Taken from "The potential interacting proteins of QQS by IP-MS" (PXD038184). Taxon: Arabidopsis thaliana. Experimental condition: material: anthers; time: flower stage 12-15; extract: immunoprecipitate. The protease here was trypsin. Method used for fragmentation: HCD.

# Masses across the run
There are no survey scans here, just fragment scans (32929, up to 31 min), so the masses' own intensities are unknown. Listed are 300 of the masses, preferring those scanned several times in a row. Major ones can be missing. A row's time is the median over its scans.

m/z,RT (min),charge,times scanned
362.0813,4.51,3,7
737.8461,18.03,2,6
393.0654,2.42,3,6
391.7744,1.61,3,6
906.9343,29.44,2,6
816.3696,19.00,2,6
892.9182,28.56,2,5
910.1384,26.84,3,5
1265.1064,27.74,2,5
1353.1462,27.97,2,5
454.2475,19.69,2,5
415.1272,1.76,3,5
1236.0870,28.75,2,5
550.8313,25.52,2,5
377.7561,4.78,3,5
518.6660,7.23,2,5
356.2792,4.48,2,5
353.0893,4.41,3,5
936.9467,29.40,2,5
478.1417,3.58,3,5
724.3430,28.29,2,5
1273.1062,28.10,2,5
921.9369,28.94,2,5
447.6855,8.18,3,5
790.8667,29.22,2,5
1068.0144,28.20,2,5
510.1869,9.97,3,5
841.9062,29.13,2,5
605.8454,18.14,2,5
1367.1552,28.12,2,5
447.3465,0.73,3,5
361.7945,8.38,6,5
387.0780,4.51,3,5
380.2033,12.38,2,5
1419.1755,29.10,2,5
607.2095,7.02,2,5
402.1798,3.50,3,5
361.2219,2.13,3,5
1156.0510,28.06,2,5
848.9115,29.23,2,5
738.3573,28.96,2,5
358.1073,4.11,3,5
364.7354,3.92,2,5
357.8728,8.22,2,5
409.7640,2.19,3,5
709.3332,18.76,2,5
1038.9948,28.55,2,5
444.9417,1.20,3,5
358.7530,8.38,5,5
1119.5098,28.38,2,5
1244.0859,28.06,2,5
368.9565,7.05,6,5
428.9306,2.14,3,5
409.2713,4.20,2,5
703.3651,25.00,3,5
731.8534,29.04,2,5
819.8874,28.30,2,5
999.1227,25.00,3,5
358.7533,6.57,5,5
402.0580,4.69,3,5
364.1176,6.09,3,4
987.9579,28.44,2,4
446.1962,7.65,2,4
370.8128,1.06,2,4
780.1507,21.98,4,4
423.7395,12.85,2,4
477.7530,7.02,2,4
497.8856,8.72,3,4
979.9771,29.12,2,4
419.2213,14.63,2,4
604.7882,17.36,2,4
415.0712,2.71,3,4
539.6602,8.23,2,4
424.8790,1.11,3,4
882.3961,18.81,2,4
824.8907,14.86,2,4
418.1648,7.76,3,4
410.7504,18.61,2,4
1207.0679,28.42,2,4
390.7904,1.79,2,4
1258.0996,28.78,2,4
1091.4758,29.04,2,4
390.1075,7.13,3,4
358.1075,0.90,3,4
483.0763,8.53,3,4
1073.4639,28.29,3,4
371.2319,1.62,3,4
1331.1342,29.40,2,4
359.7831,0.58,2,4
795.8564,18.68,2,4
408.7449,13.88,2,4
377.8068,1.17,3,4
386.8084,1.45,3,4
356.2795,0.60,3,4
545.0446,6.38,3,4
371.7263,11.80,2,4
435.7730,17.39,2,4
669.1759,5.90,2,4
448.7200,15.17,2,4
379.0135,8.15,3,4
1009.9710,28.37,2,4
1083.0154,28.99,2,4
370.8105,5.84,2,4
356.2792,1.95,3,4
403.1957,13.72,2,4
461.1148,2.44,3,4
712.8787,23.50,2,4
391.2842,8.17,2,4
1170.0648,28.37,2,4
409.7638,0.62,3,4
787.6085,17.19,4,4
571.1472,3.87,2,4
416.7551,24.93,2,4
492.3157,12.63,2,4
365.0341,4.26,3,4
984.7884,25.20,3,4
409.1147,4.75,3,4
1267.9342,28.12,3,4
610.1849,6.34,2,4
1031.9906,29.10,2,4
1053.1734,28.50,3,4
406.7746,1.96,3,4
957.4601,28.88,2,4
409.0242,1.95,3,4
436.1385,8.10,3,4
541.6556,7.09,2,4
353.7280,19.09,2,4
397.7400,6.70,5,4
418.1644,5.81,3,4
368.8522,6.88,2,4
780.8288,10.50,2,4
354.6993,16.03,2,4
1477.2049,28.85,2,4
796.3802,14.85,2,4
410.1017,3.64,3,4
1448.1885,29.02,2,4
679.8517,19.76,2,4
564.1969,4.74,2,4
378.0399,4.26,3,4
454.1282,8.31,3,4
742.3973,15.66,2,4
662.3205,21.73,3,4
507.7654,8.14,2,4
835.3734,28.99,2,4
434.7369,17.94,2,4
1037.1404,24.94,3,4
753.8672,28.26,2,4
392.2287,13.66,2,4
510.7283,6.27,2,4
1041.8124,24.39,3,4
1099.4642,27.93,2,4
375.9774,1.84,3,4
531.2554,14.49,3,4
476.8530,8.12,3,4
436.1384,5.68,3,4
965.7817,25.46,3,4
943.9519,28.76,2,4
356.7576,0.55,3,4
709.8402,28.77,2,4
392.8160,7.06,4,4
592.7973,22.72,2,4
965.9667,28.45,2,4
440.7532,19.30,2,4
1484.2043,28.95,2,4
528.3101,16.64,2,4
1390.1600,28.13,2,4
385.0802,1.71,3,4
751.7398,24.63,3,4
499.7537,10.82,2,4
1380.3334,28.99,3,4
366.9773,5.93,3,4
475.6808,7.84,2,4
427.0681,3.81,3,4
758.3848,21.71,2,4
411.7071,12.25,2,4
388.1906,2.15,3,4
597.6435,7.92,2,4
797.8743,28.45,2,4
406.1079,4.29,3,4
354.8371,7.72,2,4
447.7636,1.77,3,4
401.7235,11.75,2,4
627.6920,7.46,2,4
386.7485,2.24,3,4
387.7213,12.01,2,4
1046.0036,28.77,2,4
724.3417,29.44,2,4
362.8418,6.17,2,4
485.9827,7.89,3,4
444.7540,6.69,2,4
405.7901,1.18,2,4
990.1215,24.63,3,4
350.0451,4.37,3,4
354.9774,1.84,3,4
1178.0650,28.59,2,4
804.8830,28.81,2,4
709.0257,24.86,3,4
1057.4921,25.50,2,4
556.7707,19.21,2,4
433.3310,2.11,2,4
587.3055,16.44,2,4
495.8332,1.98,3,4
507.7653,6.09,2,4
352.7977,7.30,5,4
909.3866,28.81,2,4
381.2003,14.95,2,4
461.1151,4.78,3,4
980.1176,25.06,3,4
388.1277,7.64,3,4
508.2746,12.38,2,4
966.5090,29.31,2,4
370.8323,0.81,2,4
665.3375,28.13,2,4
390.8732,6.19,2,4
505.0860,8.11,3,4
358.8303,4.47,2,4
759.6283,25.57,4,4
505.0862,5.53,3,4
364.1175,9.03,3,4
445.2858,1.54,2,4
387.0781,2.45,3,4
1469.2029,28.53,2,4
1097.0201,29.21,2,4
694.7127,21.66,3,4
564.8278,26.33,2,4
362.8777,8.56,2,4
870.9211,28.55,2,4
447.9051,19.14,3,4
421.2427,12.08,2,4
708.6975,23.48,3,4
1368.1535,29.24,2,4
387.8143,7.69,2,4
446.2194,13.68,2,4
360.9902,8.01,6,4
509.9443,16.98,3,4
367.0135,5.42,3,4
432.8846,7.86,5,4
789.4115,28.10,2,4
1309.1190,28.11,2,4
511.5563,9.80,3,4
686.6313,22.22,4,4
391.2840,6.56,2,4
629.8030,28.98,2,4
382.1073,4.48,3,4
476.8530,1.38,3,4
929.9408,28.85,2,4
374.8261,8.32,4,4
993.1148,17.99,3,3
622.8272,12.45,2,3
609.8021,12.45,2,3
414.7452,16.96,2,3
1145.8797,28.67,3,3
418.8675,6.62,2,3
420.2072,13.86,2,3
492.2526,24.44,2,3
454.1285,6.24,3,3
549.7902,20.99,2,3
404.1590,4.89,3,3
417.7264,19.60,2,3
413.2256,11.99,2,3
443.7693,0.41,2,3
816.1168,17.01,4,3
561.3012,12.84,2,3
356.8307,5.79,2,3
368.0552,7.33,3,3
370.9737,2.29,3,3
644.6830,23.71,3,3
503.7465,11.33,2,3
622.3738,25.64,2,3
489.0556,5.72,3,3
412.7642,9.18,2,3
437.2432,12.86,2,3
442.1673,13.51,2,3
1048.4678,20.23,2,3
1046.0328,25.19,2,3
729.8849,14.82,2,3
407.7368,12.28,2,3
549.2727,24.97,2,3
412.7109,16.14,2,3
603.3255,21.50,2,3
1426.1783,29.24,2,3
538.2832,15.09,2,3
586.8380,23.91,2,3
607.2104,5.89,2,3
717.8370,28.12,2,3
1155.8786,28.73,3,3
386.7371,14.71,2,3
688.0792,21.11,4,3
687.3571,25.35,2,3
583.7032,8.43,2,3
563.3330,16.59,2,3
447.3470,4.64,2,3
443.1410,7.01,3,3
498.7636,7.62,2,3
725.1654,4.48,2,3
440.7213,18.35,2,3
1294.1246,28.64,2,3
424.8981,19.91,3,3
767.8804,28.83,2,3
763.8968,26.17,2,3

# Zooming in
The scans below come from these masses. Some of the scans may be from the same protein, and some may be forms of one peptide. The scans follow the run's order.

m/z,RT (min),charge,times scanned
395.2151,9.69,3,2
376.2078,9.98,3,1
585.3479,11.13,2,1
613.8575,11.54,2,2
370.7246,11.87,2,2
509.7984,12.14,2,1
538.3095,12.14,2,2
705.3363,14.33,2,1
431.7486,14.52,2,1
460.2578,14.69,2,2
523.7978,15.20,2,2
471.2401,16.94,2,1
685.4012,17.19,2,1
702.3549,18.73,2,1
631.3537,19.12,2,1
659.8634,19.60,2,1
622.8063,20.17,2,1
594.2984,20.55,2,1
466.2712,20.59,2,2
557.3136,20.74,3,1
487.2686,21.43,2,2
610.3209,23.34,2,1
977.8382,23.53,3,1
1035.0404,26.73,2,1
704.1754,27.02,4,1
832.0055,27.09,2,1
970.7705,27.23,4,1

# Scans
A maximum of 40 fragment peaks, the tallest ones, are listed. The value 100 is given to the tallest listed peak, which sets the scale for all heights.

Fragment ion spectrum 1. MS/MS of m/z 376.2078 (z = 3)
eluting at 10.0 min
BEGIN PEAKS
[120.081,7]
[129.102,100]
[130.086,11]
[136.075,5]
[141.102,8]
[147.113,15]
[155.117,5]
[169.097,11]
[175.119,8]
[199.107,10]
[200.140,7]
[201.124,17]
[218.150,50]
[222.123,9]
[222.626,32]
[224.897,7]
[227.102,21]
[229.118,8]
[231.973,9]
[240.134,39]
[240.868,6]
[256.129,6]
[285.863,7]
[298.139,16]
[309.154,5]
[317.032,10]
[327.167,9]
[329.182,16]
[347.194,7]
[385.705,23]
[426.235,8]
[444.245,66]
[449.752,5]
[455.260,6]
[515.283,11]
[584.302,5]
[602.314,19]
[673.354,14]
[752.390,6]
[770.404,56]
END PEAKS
Possible peptides:
1. VEKPASAPEAK (prob. 0.99)
Fragment annotation:
* 147.113 = y1
* 218.150 = y2
* 347.194 = y3
* 444.245 = y4
* 222.626 = y4++
* 515.283 = y5
* 602.314 = y6
* 673.354 = y7
* 770.404 = y8
* 385.705 = y8++
* 449.752 = y9++
* 229.118 = b2
* 129.102 = y1-H2O
* 130.086 = y1-NH3
* 200.140 = y2-H2O
* 329.182 = y3-H2O
* 426.235 = y4-H2O
* 584.302 = y6-H2O
* 752.390 = y8-H2O
* 201.124 = a2
* 141.102 = internal PA-CO
* 169.097 = internal PA
* 199.107 = internal PE-CO
* 227.102 = internal PE
* 256.129 = internal PAS
* 298.139 = internal APE
* 327.167 = internal PASA

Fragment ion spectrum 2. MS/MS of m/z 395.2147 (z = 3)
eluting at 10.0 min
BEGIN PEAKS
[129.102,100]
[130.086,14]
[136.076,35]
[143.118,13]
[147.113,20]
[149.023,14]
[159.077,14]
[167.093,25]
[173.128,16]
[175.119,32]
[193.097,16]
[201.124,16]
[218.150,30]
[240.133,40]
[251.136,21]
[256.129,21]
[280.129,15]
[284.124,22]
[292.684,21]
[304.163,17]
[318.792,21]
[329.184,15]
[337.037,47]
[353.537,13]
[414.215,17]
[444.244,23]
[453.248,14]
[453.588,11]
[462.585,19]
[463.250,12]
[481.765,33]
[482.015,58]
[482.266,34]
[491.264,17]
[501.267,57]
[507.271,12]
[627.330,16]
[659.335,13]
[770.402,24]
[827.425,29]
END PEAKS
Relative to scan 1, this peptide measures about 57.02 Da heavier. Recurring here: scan 1's y1 and y2. Moved by the same mass, divided by the ion's charge: that scan's y4 to 501.267, y4++ to 251.136, y6 to 659.335, y8 to 827.425, y8++ to 414.215.
Possible peptides:
1. VEKPASAPE[+57.0215]AK (prob. 0.70)
2. none of these (prob. 0.30)
Fragment annotation:
* 147.113 = y1
* 218.150 = y2
* 501.267 = y4
* 251.136 = y4++
* 659.335 = y6
* 827.425 = y8
* 414.215 = y8++
* 129.102 = y1-H2O
* 130.086 = y1-NH3
* 201.124 = a2
* 256.129 = internal PAS

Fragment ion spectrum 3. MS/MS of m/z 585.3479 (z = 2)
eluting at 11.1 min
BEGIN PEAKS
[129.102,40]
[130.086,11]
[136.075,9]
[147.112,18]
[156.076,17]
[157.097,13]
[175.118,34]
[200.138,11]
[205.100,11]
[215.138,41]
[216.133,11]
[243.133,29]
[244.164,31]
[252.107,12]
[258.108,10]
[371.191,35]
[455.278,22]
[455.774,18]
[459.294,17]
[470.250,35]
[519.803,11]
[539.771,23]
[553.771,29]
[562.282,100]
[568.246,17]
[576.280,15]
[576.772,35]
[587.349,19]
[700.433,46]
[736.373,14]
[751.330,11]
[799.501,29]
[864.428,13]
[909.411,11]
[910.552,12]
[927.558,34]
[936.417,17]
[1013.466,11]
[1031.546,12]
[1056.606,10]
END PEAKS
Possible peptides:
1. IEQVIQSKPK (prob. 0.99)
Fragment annotation:
* 147.112 = y1
* 244.164 = y2
* 459.294 = y4
* 587.349 = y5
* 700.433 = y6
* 799.501 = y7
* 927.558 = y8
* 1056.606 = y9
* 243.133 = b2
* 371.191 = b3
* 129.102 = y1-H2O
* 130.086 = y1-NH3
* 455.278 = y8-H2O++
* 455.774 = y8-NH3++
* 519.803 = y9-H2O++
* 215.138 = a2
* 216.133 = internal SK
* 258.108 = internal EQ

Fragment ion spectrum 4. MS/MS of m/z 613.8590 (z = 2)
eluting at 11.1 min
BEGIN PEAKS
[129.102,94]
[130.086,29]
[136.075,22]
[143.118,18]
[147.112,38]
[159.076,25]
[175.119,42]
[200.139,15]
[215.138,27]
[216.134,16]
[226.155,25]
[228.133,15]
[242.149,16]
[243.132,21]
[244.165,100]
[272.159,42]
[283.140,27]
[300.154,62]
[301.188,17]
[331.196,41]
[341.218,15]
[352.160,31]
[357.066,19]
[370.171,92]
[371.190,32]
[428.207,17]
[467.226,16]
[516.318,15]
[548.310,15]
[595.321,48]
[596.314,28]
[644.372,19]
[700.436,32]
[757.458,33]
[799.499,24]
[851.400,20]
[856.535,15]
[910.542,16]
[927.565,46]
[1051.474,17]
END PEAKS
Relative to scan 3, this peptide measures about 57.02 Da heavier. The peaks in common include scan 3's y1, y2, y6, y7 and y8. Moved by the same mass: scan 3's b2 to 300.154, b3 to 428.207.
Possible peptides:
1. IE[+57.0215]QVIQSKPK (prob. 0.50)
2. [+57.0215]-IEQVIQSKPK (prob. 0.20)
3. none of these (prob. 0.30)
The site of the modification is ambiguous.
Fragment annotation (first sequence):
* 147.112 = y1
* 244.165 = y2
* 700.436 = y6
* 799.499 = y7
* 927.565 = y8
* 300.154 = b2
* 428.207 = b3
* 129.102 = y1-H2O
* 130.086 = y1-NH3
* 226.155 = y2-H2O
* 910.542 = y8-NH3
* 548.310 = y9-H2O++
* 272.159 = a2
* 341.218 = internal QVI

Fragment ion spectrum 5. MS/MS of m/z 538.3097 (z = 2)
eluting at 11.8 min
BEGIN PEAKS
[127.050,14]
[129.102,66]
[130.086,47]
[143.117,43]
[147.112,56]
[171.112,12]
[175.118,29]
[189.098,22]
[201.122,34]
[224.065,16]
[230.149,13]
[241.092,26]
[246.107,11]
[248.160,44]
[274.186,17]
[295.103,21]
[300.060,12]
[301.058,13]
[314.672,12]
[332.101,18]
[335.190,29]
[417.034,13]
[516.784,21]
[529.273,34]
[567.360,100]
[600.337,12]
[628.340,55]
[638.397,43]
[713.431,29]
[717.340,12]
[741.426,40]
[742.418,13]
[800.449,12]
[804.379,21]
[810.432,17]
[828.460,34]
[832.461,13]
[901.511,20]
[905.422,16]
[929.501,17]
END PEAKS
Possible peptides:
1. RSD[+57.0215]IVISTK (prob. 0.55)
2. [+57.0215]-RSDIVISTK (prob. 0.15)
3. none of these (prob. 0.30)
The site of the modification is ambiguous.
Fragment annotation (first sequence):
* 147.112 = y1
* 248.160 = y2
* 335.190 = y3
* 832.461 = y7
* 529.273 = b4
* 628.340 = b5
* 314.672 = b5++
* 741.426 = b6
* 828.460 = b7
* 929.501 = b8
* 129.102 = y1-H2O
* 130.086 = y1-NH3
* 230.149 = y2-H2O
* 901.511 = y8-H2O
* 810.432 = b7-H2O
* 713.431 = a6
* 201.122 = internal IS

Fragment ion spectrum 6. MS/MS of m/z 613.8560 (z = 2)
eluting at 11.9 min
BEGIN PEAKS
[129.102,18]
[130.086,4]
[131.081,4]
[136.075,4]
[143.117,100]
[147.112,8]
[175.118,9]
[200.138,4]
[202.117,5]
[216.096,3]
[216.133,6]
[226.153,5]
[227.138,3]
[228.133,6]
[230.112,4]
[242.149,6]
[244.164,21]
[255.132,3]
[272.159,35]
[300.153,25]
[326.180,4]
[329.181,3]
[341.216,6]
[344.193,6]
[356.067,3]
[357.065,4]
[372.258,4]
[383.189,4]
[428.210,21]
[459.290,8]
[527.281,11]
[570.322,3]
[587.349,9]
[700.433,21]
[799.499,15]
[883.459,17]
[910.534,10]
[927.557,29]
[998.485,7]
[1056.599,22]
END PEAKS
Relative to scan 3, the neutral mass is about 57.02 Da heavier. Recurring here: scan 3's y1, y2, y4, y5, y6, y7, y8 and y9. Shifted by that mass: scan 3's b2 to 300.153, b3 to 428.210.
Possible peptides:
1. [+57.0215]-IEQVIQSKPK (prob. 0.85)
2. none of these (prob. 0.15)
Fragment annotation:
* 147.112 = y1
* 244.164 = y2
* 372.258 = y3
* 459.290 = y4
* 587.349 = y5
* 700.433 = y6
* 799.499 = y7
* 927.557 = y8
* 1056.599 = y9
* 300.153 = b2
* 428.210 = b3
* 527.281 = b4
* 129.102 = y1-H2O
* 130.086 = y1-NH3
* 226.153 = y2-H2O
* 227.138 = y2-NH3
* 570.322 = y5-NH3
* 910.534 = y8-NH3
* 143.117 = a1
* 272.159 = a2
* 200.138 = internal QV-CO
* 216.096 = internal QS
* 216.133 = internal SK
* 228.133 = internal QV
* 242.149 = internal IQ
* 326.180 = internal QSK-H2O
* 329.181 = internal IQS
* 341.216 = internal QVI
* 344.193 = internal QSK

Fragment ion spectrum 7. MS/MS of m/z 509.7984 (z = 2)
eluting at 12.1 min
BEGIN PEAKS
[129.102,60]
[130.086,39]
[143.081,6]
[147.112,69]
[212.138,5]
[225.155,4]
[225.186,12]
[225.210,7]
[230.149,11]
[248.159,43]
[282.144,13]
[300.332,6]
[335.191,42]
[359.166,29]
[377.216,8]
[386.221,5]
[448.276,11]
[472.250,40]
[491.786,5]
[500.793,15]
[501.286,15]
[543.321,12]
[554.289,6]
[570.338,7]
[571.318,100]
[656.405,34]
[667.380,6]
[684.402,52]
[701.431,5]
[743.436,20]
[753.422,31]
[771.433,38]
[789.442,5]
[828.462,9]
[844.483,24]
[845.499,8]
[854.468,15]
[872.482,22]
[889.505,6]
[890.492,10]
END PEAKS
Possible peptides:
1. RSDIVISTK (prob. 0.99)
Fragment annotation:
* 147.112 = y1
* 248.159 = y2
* 335.191 = y3
* 448.276 = y4
* 359.166 = b3
* 472.250 = b4
* 571.318 = b5
* 684.402 = b6
* 771.433 = b7
* 386.221 = b7++
* 872.482 = b8
* 129.102 = y1-H2O
* 130.086 = y1-NH3
* 230.149 = y2-H2O
* 554.289 = b5-NH3
* 667.380 = b6-NH3
* 753.422 = b7-H2O
* 377.216 = b7-H2O++
* 854.468 = b8-H2O
* 543.321 = a5
* 656.405 = a6
* 743.436 = a7
* 844.483 = a8
* 500.793 = prec-H2O++
* 501.286 = prec-NH3++

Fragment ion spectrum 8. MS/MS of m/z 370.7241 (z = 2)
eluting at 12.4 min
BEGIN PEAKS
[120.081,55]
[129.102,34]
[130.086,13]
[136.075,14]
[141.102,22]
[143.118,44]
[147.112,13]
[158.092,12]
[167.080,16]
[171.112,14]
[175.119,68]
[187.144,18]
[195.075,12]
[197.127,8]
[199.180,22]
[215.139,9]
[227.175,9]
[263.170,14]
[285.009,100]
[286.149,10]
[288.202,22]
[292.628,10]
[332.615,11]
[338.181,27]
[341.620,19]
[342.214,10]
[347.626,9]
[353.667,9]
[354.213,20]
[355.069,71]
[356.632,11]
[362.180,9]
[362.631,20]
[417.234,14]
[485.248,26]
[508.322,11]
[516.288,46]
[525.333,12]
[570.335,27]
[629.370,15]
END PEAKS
Possible peptides: no peptide assigned

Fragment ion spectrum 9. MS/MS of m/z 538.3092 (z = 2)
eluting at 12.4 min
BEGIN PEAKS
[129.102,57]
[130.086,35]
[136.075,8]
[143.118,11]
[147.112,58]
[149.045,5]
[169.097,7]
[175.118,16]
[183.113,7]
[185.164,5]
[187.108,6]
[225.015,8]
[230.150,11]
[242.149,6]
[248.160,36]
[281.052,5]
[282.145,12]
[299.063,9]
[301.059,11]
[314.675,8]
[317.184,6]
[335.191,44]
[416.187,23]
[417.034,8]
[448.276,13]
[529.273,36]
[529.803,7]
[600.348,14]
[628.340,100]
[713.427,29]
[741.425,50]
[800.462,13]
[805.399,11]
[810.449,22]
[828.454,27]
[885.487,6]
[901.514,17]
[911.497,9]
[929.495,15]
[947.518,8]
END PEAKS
Possible peptides:
1. RSD[+57.0215]IVISTK (prob. 0.40)
2. [+57.0215]-RSDIVISTK (prob. 0.30)
3. none of these (prob. 0.30)
The site of the modification is ambiguous.
Fragment annotation (first sequence):
* 147.112 = y1
* 248.160 = y2
* 335.191 = y3
* 448.276 = y4
* 416.187 = b3
* 529.273 = b4
* 628.340 = b5
* 314.675 = b5++
* 741.425 = b6
* 828.454 = b7
* 929.495 = b8
* 129.102 = y1-H2O
* 130.086 = y1-NH3
* 230.150 = y2-H2O
* 317.184 = y3-H2O
* 810.449 = b7-H2O
* 911.497 = b8-H2O
* 600.348 = a5
* 713.427 = a6
* 800.462 = a7

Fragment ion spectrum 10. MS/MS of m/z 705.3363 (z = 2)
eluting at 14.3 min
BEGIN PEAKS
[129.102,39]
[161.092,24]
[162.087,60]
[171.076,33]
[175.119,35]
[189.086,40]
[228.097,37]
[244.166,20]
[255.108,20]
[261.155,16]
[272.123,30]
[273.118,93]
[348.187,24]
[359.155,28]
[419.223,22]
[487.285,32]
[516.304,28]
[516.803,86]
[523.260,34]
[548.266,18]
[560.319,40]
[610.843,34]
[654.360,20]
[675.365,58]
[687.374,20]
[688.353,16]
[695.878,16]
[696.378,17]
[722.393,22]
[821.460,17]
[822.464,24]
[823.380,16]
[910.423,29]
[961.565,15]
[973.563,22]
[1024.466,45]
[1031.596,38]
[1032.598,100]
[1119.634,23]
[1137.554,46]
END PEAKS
Possible peptides:
1. [+57.0215]-SQLNSFQEASGGK (prob. 0.55)
2. none of these (prob. 0.45)
Fragment annotation:
* 261.155 = y3
* 348.187 = y4
* 419.223 = y5
* 548.266 = y6
* 910.423 = y9
* 1024.466 = y10
* 1137.554 = y11
* 273.118 = b2
* 129.102 = y1-H2O
* 255.108 = b2-H2O

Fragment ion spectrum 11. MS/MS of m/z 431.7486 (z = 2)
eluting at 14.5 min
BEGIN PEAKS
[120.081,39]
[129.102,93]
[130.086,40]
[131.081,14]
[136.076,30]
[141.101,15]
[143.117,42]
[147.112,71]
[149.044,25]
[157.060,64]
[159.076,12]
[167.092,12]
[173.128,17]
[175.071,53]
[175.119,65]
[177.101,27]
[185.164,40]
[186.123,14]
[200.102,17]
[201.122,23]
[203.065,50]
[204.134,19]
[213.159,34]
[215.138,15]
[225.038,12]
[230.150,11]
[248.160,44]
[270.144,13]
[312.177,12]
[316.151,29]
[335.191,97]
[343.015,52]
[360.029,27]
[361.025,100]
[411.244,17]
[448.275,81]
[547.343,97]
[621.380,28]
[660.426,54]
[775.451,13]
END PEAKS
Relative to scan 7, this peptide measures about 156.10 Da lighter. Recurring here: scan 7's y1, y2, y3 and y4. Shifted by that mass: scan 7's b3 to 203.065 (b2 here), b4 to 316.151 (b3 here).
Possible peptides:
1. SDIVISTK (prob. 0.99)
Fragment annotation:
* 147.112 = y1
* 248.160 = y2
* 335.191 = y3
* 448.275 = y4
* 547.343 = y5
* 660.426 = y6
* 775.451 = y7
* 203.065 = b2
* 316.151 = b3
* 129.102 = y1-H2O
* 130.086 = y1-NH3
* 230.150 = y2-H2O
* 175.071 = a2
* 173.128 = internal IS-CO
* 185.164 = internal IV-CO
* 201.122 = internal IS
* 213.159 = internal IV

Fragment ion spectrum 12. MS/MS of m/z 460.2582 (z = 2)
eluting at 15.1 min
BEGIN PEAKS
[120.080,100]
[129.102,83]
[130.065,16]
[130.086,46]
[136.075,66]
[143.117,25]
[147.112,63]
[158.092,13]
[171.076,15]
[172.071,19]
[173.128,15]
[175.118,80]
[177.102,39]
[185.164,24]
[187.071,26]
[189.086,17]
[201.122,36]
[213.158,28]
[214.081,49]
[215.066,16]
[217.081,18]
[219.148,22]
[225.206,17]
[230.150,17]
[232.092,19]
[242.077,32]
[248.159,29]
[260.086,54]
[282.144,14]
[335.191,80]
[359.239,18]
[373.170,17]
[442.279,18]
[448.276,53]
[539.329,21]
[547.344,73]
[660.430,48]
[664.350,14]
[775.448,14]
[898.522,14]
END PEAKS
Compared with scan 11, the neutral mass is about 57.02 Da heavier. Shared peaks include that scan's y1, y2, y3, y4, y5, y6 and y7. Shifted by that mass: that scan's b2 to 260.086, b3 to 373.170.
Possible peptides:
1. [+57.0215]-SDIVISTK (prob. 0.75)
2. SD[+57.0215]IVISTK (prob. 0.10)
3. none of these (prob. 0.15)
The site of the modification is ambiguous.
Fragment annotation (first sequence):
* 147.112 = y1
* 248.159 = y2
* 335.191 = y3
* 448.276 = y4
* 547.344 = y5
* 660.430 = y6
* 775.448 = y7
* 260.086 = b2
* 373.170 = b3
* 129.102 = y1-H2O
* 130.086 = y1-NH3
* 230.150 = y2-H2O
* 242.077 = b2-H2O
* 232.092 = a2

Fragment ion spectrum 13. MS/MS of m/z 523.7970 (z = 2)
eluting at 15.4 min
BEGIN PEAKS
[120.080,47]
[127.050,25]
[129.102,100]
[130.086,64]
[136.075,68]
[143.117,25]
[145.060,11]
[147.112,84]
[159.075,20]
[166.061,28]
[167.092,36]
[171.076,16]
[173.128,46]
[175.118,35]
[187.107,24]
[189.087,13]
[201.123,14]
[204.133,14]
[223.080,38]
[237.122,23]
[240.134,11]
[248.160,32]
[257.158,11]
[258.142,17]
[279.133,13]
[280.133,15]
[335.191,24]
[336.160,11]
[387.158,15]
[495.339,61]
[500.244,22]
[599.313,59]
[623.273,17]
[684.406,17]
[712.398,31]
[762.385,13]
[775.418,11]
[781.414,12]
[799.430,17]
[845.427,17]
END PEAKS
Possible peptides:
1. RS[+27.9949]DIVISTK (prob. 0.40)
2. [+27.9949]-RSDIVISTK (prob. 0.35)
3. none of these (prob. 0.25)
The site of the modification is ambiguous.
Fragment annotation (first sequence):
* 147.112 = y1
* 248.160 = y2
* 335.191 = y3
* 387.158 = b3
* 500.244 = b4
* 599.313 = b5
* 712.398 = b6
* 799.430 = b7
* 129.102 = y1-H2O
* 130.086 = y1-NH3
* 781.414 = b7-H2O
* 684.406 = a6

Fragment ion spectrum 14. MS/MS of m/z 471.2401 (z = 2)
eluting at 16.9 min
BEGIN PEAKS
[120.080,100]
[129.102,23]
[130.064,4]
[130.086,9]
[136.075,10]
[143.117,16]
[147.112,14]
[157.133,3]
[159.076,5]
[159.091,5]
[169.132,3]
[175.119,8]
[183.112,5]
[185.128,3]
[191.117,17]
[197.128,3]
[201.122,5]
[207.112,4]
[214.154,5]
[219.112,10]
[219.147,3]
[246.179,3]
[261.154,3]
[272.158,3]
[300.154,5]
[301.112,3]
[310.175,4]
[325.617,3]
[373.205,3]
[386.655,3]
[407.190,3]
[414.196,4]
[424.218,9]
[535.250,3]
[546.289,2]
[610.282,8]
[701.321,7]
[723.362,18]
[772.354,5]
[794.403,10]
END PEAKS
Possible peptides:
1. FALE[+57.0215]NYK (prob. 0.90)
Fragment annotation:
* 147.112 = y1
* 310.175 = y2
* 424.218 = y3
* 610.282 = y4
* 723.362 = y5
* 794.403 = y6
* 219.112 = b2
* 129.102 = y1-H2O
* 130.086 = y1-NH3
* 407.190 = y3-NH3
* 191.117 = a2
* 157.133 = internal AL-CO
* 185.128 = internal AL
* 272.158 = internal LE[+57.0215]-CO
* 300.154 = internal LE[+57.0215]
* 301.112 = internal E[+57.0215]N
* 414.196 = internal LE[+57.0215]N
* 120.080 = imm F
* 136.075 = imm Y

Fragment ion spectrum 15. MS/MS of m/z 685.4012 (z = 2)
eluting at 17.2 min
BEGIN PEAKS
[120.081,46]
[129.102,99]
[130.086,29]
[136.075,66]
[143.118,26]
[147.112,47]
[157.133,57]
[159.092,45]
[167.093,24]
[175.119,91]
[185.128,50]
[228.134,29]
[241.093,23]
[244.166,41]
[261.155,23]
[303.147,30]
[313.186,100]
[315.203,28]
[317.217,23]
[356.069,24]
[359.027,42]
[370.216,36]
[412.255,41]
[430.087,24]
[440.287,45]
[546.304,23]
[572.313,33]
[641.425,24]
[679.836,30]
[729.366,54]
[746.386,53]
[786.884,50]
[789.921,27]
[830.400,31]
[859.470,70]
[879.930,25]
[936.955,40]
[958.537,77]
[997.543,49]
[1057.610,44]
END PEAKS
Possible peptides:
1. ALQVVLAEC[+71.0371]KPK (prob. 0.75)
2. none of these (prob. 0.25)
Fragment annotation:
* 147.112 = y1
* 244.166 = y2
* 546.304 = y4
* 746.386 = y6
* 859.470 = y7
* 958.537 = y8
* 1057.610 = y9
* 185.128 = b2
* 313.186 = b3
* 412.255 = b4
* 129.102 = y1-H2O
* 130.086 = y1-NH3
* 729.366 = y6-NH3
* 157.133 = a2
* 440.287 = internal LQVV

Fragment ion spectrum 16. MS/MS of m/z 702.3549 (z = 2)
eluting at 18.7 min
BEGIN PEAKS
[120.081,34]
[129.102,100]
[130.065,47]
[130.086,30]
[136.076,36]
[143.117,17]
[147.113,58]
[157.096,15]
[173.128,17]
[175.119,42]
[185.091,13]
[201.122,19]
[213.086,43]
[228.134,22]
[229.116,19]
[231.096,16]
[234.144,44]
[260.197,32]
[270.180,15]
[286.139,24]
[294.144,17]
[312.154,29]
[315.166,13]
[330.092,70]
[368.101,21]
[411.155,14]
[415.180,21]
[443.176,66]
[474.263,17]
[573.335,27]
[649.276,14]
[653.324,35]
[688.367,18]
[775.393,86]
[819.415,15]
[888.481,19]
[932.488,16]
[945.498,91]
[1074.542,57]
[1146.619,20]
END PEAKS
Possible peptides:
1. ETVEGISDVEAVR (prob. 0.99)
Fragment annotation:
* 175.119 = y1
* 474.263 = y4
* 573.335 = y5
* 688.367 = y6
* 775.393 = y7
* 888.481 = y8
* 945.498 = y9
* 1074.542 = y10
* 231.096 = b2
* 213.086 = b2-H2O
* 312.154 = b3-H2O
* 286.139 = internal VEG
* 415.180 = internal DVEA

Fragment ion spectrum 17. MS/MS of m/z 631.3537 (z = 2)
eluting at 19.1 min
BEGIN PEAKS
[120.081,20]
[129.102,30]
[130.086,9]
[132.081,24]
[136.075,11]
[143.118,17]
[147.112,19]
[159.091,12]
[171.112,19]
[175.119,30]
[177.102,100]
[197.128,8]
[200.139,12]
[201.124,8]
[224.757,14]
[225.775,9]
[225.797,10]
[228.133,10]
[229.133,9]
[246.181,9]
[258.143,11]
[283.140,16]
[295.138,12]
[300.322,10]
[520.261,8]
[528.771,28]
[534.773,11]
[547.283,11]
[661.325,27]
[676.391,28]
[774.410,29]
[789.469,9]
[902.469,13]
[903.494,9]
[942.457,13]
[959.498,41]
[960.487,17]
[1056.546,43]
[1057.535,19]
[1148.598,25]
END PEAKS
Possible peptides:
1. IGSTNITESIVK (prob. 0.99)
Fragment annotation:
* 147.112 = y1
* 246.181 = y2
* 676.391 = y6
* 789.469 = y7
* 1148.598 = y11
* 171.112 = b2
* 258.143 = b3
* 129.102 = y1-H2O
* 130.086 = y1-NH3
* 143.118 = a2

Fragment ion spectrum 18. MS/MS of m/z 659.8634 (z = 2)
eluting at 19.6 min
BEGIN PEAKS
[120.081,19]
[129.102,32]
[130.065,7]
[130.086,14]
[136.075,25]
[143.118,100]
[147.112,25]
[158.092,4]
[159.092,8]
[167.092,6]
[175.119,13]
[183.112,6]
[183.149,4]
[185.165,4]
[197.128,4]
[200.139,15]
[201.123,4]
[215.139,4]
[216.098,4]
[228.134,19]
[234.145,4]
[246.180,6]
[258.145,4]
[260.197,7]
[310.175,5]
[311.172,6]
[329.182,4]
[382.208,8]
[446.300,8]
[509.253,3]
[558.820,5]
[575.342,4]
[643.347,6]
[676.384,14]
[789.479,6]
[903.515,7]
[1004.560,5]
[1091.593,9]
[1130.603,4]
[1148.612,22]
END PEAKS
Against scan 17, the neutral mass is about 57.02 Da heavier. Shared peaks include scan 17's y1, y2, y6, y7 and y11. Shifted by that mass: scan 17's b2 to 228.134.
Possible peptides:
1. [+57.0215]-IGSTNITESIVK (prob. 0.85)
2. none of these (prob. 0.15)
Fragment annotation:
* 147.112 = y1
* 246.180 = y2
* 446.300 = y4
* 575.342 = y5
* 676.384 = y6
* 789.479 = y7
* 903.515 = y8
* 1004.560 = y9
* 1091.593 = y10
* 1148.612 = y11
* 228.134 = b2
* 643.347 = b6
* 129.102 = y1-H2O
* 130.086 = y1-NH3
* 1130.603 = y11-H2O
* 143.118 = a1
* 200.139 = a2
* 183.112 = internal SI-H2O
* 197.128 = internal IT-H2O
* 201.123 = internal SI
* 215.139 = internal IT
* 216.098 = internal TN
* 311.172 = internal TNI-H2O
* 329.182 = internal TNI

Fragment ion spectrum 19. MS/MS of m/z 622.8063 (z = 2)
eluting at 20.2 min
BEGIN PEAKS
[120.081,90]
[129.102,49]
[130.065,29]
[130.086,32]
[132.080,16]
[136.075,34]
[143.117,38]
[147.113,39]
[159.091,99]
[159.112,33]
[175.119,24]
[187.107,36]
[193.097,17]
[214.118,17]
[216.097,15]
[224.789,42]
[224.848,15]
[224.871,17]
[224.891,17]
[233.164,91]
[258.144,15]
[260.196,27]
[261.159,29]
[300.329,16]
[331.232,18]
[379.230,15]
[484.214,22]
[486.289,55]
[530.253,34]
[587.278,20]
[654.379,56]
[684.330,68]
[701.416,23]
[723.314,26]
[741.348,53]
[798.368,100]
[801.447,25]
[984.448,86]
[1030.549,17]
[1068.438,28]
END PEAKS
Possible peptides:
1. IFWGGPGPND[+57.0215]K (prob. 0.70)
2. none of these (prob. 0.30)
Fragment annotation:
* 147.113 = y1
* 530.253 = y4
* 587.278 = y5
* 684.330 = y6
* 741.348 = y7
* 798.368 = y8
* 984.448 = y9
* 261.159 = b2
* 129.102 = y1-H2O
* 130.086 = y1-NH3
* 484.214 = y9-NH3++
* 233.164 = a2
* 120.081 = imm F
* 159.091 = imm W

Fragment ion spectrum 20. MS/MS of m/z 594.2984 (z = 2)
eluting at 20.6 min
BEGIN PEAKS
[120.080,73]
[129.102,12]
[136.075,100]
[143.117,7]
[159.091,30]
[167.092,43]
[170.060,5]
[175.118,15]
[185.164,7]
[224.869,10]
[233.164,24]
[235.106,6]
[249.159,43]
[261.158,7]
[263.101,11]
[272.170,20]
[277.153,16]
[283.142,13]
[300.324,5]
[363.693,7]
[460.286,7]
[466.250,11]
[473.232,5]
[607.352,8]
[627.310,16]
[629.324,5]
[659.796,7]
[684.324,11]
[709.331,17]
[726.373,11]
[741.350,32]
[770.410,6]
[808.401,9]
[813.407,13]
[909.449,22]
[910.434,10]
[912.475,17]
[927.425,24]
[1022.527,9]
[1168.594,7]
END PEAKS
Possible peptides:
1. IFWGGPGPNDK (prob. 0.99)
Fragment annotation:
* 473.232 = y4
* 627.310 = y6
* 684.324 = y7
* 741.350 = y8
* 927.425 = y9
* 261.158 = b2
* 129.102 = y1-H2O
* 233.164 = a2
* 120.080 = imm F
* 159.091 = imm W

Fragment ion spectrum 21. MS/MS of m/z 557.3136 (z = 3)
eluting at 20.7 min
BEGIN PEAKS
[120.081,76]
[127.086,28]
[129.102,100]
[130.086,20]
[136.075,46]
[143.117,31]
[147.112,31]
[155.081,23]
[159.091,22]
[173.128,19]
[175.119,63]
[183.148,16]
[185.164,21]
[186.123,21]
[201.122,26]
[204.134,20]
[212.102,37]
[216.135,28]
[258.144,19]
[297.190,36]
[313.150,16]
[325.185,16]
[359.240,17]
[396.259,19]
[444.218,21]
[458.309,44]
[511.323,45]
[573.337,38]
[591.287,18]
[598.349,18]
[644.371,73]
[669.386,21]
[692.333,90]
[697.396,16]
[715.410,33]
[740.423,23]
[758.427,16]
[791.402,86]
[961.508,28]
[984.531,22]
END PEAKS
Possible peptides:
1. KADVIAAANTAADVALR (prob. 0.99)
Fragment annotation:
* 175.119 = y1
* 359.240 = y3
* 458.309 = y4
* 573.337 = y5
* 644.371 = y6
* 715.410 = y7
* 598.349 = b6
* 669.386 = b7
* 740.423 = b8
* 697.396 = y7-H2O

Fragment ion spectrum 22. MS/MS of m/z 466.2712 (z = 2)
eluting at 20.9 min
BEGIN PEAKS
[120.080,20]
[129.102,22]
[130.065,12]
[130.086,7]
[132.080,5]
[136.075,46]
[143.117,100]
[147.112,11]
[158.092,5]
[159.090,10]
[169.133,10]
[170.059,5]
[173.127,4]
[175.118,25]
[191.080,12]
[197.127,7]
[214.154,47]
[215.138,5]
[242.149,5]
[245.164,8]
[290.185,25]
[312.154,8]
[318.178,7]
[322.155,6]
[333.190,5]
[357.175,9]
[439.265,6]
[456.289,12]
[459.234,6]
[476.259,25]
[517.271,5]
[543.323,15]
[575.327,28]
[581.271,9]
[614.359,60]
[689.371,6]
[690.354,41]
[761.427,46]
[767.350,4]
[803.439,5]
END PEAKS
Possible peptides:
1. [+57.0215]-IFASPLAR (prob. 0.85)
2. none of these (prob. 0.15)
Fragment annotation:
* 175.118 = y1
* 456.289 = y4
* 543.323 = y5
* 614.359 = y6
* 761.427 = y7
* 318.178 = b2
* 158.092 = y1-NH3
* 439.265 = y4-NH3
* 143.117 = a1
* 290.185 = a2
* 120.080 = imm F

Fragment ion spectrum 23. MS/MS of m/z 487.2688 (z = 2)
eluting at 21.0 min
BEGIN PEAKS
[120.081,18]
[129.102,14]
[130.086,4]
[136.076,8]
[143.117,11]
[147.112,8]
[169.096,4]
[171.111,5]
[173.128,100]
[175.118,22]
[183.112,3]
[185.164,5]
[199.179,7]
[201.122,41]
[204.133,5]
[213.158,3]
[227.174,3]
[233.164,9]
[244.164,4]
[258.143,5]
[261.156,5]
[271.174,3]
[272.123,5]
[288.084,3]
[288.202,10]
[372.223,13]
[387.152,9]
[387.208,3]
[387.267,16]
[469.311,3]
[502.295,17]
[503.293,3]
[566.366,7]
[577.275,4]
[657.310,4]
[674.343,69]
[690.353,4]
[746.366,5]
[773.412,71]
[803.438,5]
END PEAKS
Possible peptides:
1. SLVD[+57.0215]DVLR (prob. 0.75)
2. none of these (prob. 0.25)
Fragment annotation:
* 175.118 = y1
* 288.202 = y2
* 387.267 = y3
* 502.295 = y4
* 674.343 = y5
* 773.412 = y6
* 387.208 = y6++
* 201.122 = b2
* 271.174 = y2-NH3
* 657.310 = y5-NH3
* 183.112 = b2-H2O
* 173.128 = a2
* 185.164 = internal LV-CO
* 213.158 = internal LV
* 272.123 = internal VD[+57.0215]
* 288.084 = internal D[+57.0215]D

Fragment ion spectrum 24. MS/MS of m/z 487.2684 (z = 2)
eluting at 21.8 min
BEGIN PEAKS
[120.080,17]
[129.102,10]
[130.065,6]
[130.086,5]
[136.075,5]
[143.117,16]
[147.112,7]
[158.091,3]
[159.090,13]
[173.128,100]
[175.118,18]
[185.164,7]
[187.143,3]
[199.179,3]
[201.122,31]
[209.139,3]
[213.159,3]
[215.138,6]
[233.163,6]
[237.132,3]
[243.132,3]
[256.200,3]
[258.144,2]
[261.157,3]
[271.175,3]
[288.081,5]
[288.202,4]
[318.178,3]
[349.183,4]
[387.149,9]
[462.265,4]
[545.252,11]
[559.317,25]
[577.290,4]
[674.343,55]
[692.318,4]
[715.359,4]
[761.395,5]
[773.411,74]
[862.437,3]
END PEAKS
Possible peptides:
1. SLVDD[+57.0215]VLR (prob. 0.75)
2. none of these (prob. 0.25)
Fragment annotation:
* 175.118 = y1
* 288.202 = y2
* 559.317 = y4
* 674.343 = y5
* 773.411 = y6
* 201.122 = b2
* 158.091 = y1-NH3
* 271.175 = y2-NH3
* 173.128 = a2
* 185.164 = internal LV-CO
* 213.159 = internal LV
* 288.081 = internal DD[+57.0215]
* 387.149 = internal VDD[+57.0215]

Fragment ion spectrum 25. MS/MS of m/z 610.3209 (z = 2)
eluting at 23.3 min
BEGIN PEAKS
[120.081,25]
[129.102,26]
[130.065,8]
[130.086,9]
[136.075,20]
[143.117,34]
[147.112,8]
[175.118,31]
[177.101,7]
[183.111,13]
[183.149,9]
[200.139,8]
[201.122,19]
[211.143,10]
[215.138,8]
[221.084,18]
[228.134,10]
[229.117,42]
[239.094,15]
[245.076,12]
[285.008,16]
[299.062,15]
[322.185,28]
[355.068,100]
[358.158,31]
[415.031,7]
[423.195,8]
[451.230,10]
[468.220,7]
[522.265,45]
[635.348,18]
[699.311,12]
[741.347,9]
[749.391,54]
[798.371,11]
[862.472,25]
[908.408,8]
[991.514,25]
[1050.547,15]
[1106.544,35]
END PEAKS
Possible peptides:
1. IDELNIAFER (prob. 0.99)
Fragment annotation:
* 175.118 = y1
* 451.230 = y3
* 522.265 = y4
* 635.348 = y5
* 749.391 = y6
* 862.472 = y7
* 991.514 = y8
* 1106.544 = y9
* 229.117 = b2
* 358.158 = b3
* 201.122 = a2
* 200.139 = internal LN-CO
* 228.134 = internal LN
* 245.076 = internal DE
* 120.081 = imm F

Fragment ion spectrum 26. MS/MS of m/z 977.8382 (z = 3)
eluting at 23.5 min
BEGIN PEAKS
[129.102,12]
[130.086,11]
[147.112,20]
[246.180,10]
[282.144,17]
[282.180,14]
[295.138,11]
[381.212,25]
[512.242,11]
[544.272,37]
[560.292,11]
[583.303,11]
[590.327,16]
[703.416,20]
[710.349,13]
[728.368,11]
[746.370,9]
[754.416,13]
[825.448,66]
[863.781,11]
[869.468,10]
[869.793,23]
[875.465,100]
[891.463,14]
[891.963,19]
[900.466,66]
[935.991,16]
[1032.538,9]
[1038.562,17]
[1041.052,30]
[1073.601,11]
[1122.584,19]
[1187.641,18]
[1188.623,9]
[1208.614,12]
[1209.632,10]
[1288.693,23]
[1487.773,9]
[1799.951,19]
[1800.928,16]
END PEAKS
Possible peptides: unidentified

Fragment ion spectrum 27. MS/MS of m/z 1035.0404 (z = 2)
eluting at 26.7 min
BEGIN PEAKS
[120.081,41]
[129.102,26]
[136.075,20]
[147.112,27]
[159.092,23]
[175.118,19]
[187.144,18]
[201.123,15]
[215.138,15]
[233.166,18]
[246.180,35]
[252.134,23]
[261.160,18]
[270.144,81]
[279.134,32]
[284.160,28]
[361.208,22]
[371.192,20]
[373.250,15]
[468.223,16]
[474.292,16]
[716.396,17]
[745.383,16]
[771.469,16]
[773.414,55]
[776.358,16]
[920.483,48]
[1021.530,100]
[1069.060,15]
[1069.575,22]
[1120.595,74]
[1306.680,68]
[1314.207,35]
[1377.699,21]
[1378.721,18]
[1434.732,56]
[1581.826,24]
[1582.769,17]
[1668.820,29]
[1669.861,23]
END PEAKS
Possible peptides:
1. VSTLSFGAWVTFGNQLDVK (prob. 0.99)
Fragment annotation:
* 147.112 = y1
* 246.180 = y2
* 361.208 = y3
* 474.292 = y4
* 716.396 = y6
* 773.414 = y7
* 920.483 = y8
* 1021.530 = y9
* 1120.595 = y10
* 1306.680 = y11
* 1377.699 = y12
* 1434.732 = y13
* 1581.826 = y14
* 1668.820 = y15
* 129.102 = y1-H2O
* 270.144 = b3-H2O
* 745.383 = b8-H2O
* 187.144 = internal TL-CO
* 201.123 = internal LS
* 215.138 = internal TL
* 120.081 = imm F
* 159.092 = imm W

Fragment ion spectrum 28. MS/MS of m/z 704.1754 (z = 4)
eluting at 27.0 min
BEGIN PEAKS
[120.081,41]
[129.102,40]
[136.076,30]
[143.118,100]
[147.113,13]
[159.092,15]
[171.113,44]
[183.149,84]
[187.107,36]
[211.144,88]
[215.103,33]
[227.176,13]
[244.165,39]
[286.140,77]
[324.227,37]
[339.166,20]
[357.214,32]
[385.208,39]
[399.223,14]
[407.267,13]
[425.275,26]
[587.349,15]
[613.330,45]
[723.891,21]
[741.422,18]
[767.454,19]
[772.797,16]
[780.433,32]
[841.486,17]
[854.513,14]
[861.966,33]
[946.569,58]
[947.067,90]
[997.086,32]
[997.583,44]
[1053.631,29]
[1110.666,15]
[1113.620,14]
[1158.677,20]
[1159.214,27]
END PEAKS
Relative to scan 6, this peptide measures about 1586.98 Da heavier. The peaks in common include scan 6's y1, y2 and y5.
Possible peptides:
1. AVDVIPLLTPIVLDKIE[+57.0215]QVIQSKPK (prob. 0.60)
2. AVDVIPLLTPIVLD[+57.0215]KIEQVIQSKPK (prob. 0.10)
3. none of these (prob. 0.30)
The site of the modification is ambiguous.
Fragment annotation (first sequence):
* 147.113 = y1
* 244.165 = y2
* 587.349 = y5
* 1113.620 = y9
* 841.486 = y14++
* 946.569 = y16++
* 997.086 = y17++
* 1053.631 = y18++
* 772.797 = y20+++
* 171.113 = b2
* 286.140 = b3
* 385.208 = b4
* 129.102 = y1-H2O
* 143.118 = a2
* 357.214 = a4
* 324.227 = internal IPL
* 425.275 = internal PLLT
* 947.067 = y16++ 13C
* 997.583 = y17++ 13C

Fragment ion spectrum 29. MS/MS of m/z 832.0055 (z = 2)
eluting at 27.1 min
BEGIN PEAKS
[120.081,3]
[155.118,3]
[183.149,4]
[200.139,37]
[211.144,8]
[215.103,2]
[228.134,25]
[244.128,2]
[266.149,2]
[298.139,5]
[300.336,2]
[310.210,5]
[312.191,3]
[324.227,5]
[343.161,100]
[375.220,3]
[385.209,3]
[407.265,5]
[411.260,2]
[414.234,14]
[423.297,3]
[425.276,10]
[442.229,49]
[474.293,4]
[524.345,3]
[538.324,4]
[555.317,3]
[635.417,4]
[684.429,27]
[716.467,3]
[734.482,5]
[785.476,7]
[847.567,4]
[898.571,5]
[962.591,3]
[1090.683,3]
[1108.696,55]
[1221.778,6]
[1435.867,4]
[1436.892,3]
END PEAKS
Possible peptides:
1. [+57.0215]-AVDVIPLLTPIVLDK (prob. 0.75)
2. none of these (prob. 0.25)
Fragment annotation:
* 375.220 = y3
* 474.293 = y4
* 684.429 = y6
* 785.476 = y7
* 1108.696 = y10
* 1221.778 = y11
* 1435.867 = y13
* 228.134 = b2
* 343.161 = b3
* 442.229 = b4
* 555.317 = b5
* 244.128 = y2-H2O
* 1090.683 = y10-H2O
* 200.139 = a2
* 414.234 = a4
* 183.149 = internal IP-CO
* 211.144 = internal IP
* 215.103 = internal VD
* 310.210 = internal VIP
* 312.191 = internal LTP
* 324.227 = internal IPL
* 411.260 = internal TPIV
* 423.297 = internal VIPL
* 425.276 = internal PLLT
* 538.324 = internal PIVLD

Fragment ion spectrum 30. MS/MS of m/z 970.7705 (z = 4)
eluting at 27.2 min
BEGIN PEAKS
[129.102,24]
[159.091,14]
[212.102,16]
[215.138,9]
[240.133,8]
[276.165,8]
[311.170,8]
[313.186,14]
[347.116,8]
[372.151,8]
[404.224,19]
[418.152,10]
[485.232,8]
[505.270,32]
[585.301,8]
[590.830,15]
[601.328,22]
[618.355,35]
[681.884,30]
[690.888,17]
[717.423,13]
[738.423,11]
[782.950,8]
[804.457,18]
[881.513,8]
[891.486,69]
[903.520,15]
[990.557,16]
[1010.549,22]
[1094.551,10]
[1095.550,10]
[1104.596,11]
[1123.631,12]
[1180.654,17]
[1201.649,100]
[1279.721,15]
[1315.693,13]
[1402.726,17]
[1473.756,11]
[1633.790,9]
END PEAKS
Possible peptides:
1. VSGLKPIADELGVTLAQLAIAWC[+57.0215]ASNPNVSSVITGATR (prob. 0.99)
Fragment annotation:
* 276.165 = y2
* 404.224 = y4
* 505.270 = y5
* 618.355 = y6
* 717.423 = y7
* 804.457 = y8
* 891.486 = y9
* 990.557 = y10
* 1104.596 = y11
* 1201.649 = y12
* 601.328 = y12++
* 1315.693 = y13
* 1402.726 = y14
* 1473.756 = y15
* 1633.790 = y16
* 1094.551 = y21++
* 881.513 = b9
* 1010.549 = b10
* 1123.631 = b11
* 1180.654 = b12
* 590.830 = b12++
* 1279.721 = b13
* 690.888 = b14++
* 782.950 = b16++
* 903.520 = b18++
* 681.884 = b14-H2O++
* 738.423 = b15-H2O++
* 212.102 = internal NP
* 215.138 = internal TL
* 311.170 = internal PNV
* 313.186 = internal LAQ
* 347.116 = internal WC[+57.0215]
* 418.152 = internal AWC[+57.0215]
* 485.232 = internal PNVSS
* 159.091 = imm W

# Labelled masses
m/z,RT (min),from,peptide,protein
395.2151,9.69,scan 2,VEKPASAPE[+57.0215]AK (uncertain),"At3g13930, if the peptide is right"
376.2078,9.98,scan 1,VEKPASAPEAK,At3g13930
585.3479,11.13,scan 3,IEQVIQSKPK,KAB1
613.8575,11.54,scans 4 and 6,[+57.0215]-IEQVIQSKPK,KAB1
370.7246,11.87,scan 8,unknown,-
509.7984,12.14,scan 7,RSDIVISTK,KAB1
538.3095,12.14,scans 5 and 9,RSD[+57.0215]IVISTK (uncertain),"KAB1, if the peptide is right"
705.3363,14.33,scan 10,[+57.0215]-SQLNSFQEASGGK (uncertain),"At3g13930, if the peptide is right"
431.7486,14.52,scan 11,SDIVISTK,KAB1
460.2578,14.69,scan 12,[+57.0215]-SDIVISTK (site uncertain),KAB1
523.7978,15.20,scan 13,RS[+27.9949]DIVISTK (only a guess),"KAB1, if the peptide is right"
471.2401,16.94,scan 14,FALE[+57.0215]NYK,KAB1
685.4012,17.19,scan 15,ALQVVLAEC[+71.0371]KPK (uncertain),"EBP1, if the peptide is right"
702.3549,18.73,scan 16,ETVEGISDVEAVR,LKR/SDH
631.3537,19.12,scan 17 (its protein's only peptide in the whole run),IGSTNITESIVK,rps8 (rests on one peptide)
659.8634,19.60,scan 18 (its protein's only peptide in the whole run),[+57.0215]-IGSTNITESIVK,rps8 (rests on one peptide)
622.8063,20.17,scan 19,IFWGGPGPND[+57.0215]K (uncertain),"KAB1, if the peptide is right"
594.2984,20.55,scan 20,IFWGGPGPNDK,KAB1
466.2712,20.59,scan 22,[+57.0215]-IFASPLAR,At3g13930
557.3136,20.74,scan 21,KADVIAAANTAADVALR,EBP1
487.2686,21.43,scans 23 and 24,SLVD[+57.0215]DVLR (uncertain),"KAB1, if the peptide is right"
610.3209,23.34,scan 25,IDELNIAFER,CAD4
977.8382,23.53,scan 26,unknown,-
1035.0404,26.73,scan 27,VSTLSFGAWVTFGNQLDVK,KAB1
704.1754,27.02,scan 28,AVDVIPLLTPIVLDKIE[+57.0215]QVIQSKPK (uncertain),"KAB1, if the peptide is right"
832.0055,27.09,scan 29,[+57.0215]-AVDVIPLLTPIVLDK (uncertain),"KAB1, if the peptide is right"
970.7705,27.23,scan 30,VSGLKPIADELGVTLAQLAIAWC[+57.0215]ASNPNVSSVITGATR,KAB1

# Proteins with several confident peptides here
- Scans 1 and 22: 2 peptides of Dihydrolipoyllysine-residue acetyltransferase component 2 of pyruvate dehydrogenase complex, mitochondrial (At3g13930, Q8RWN9). These scans cover residues 224-234 and 247-254 of its 539 residues. Scans 2 and 10 may belong here too.
- Scans 3, 6, 7, 11, 12, 14, 20, 27 and 30: 7 peptides of Probable voltage-gated potassium channel subunit beta (KAB1, O23016). These scans cover residues 13-31, 74-93, 230-236, 251-288 and 313-322 of its 328 residues. Scans 4, 5, 9, 13, 19, 23, 24, 28 and 29 may belong here too.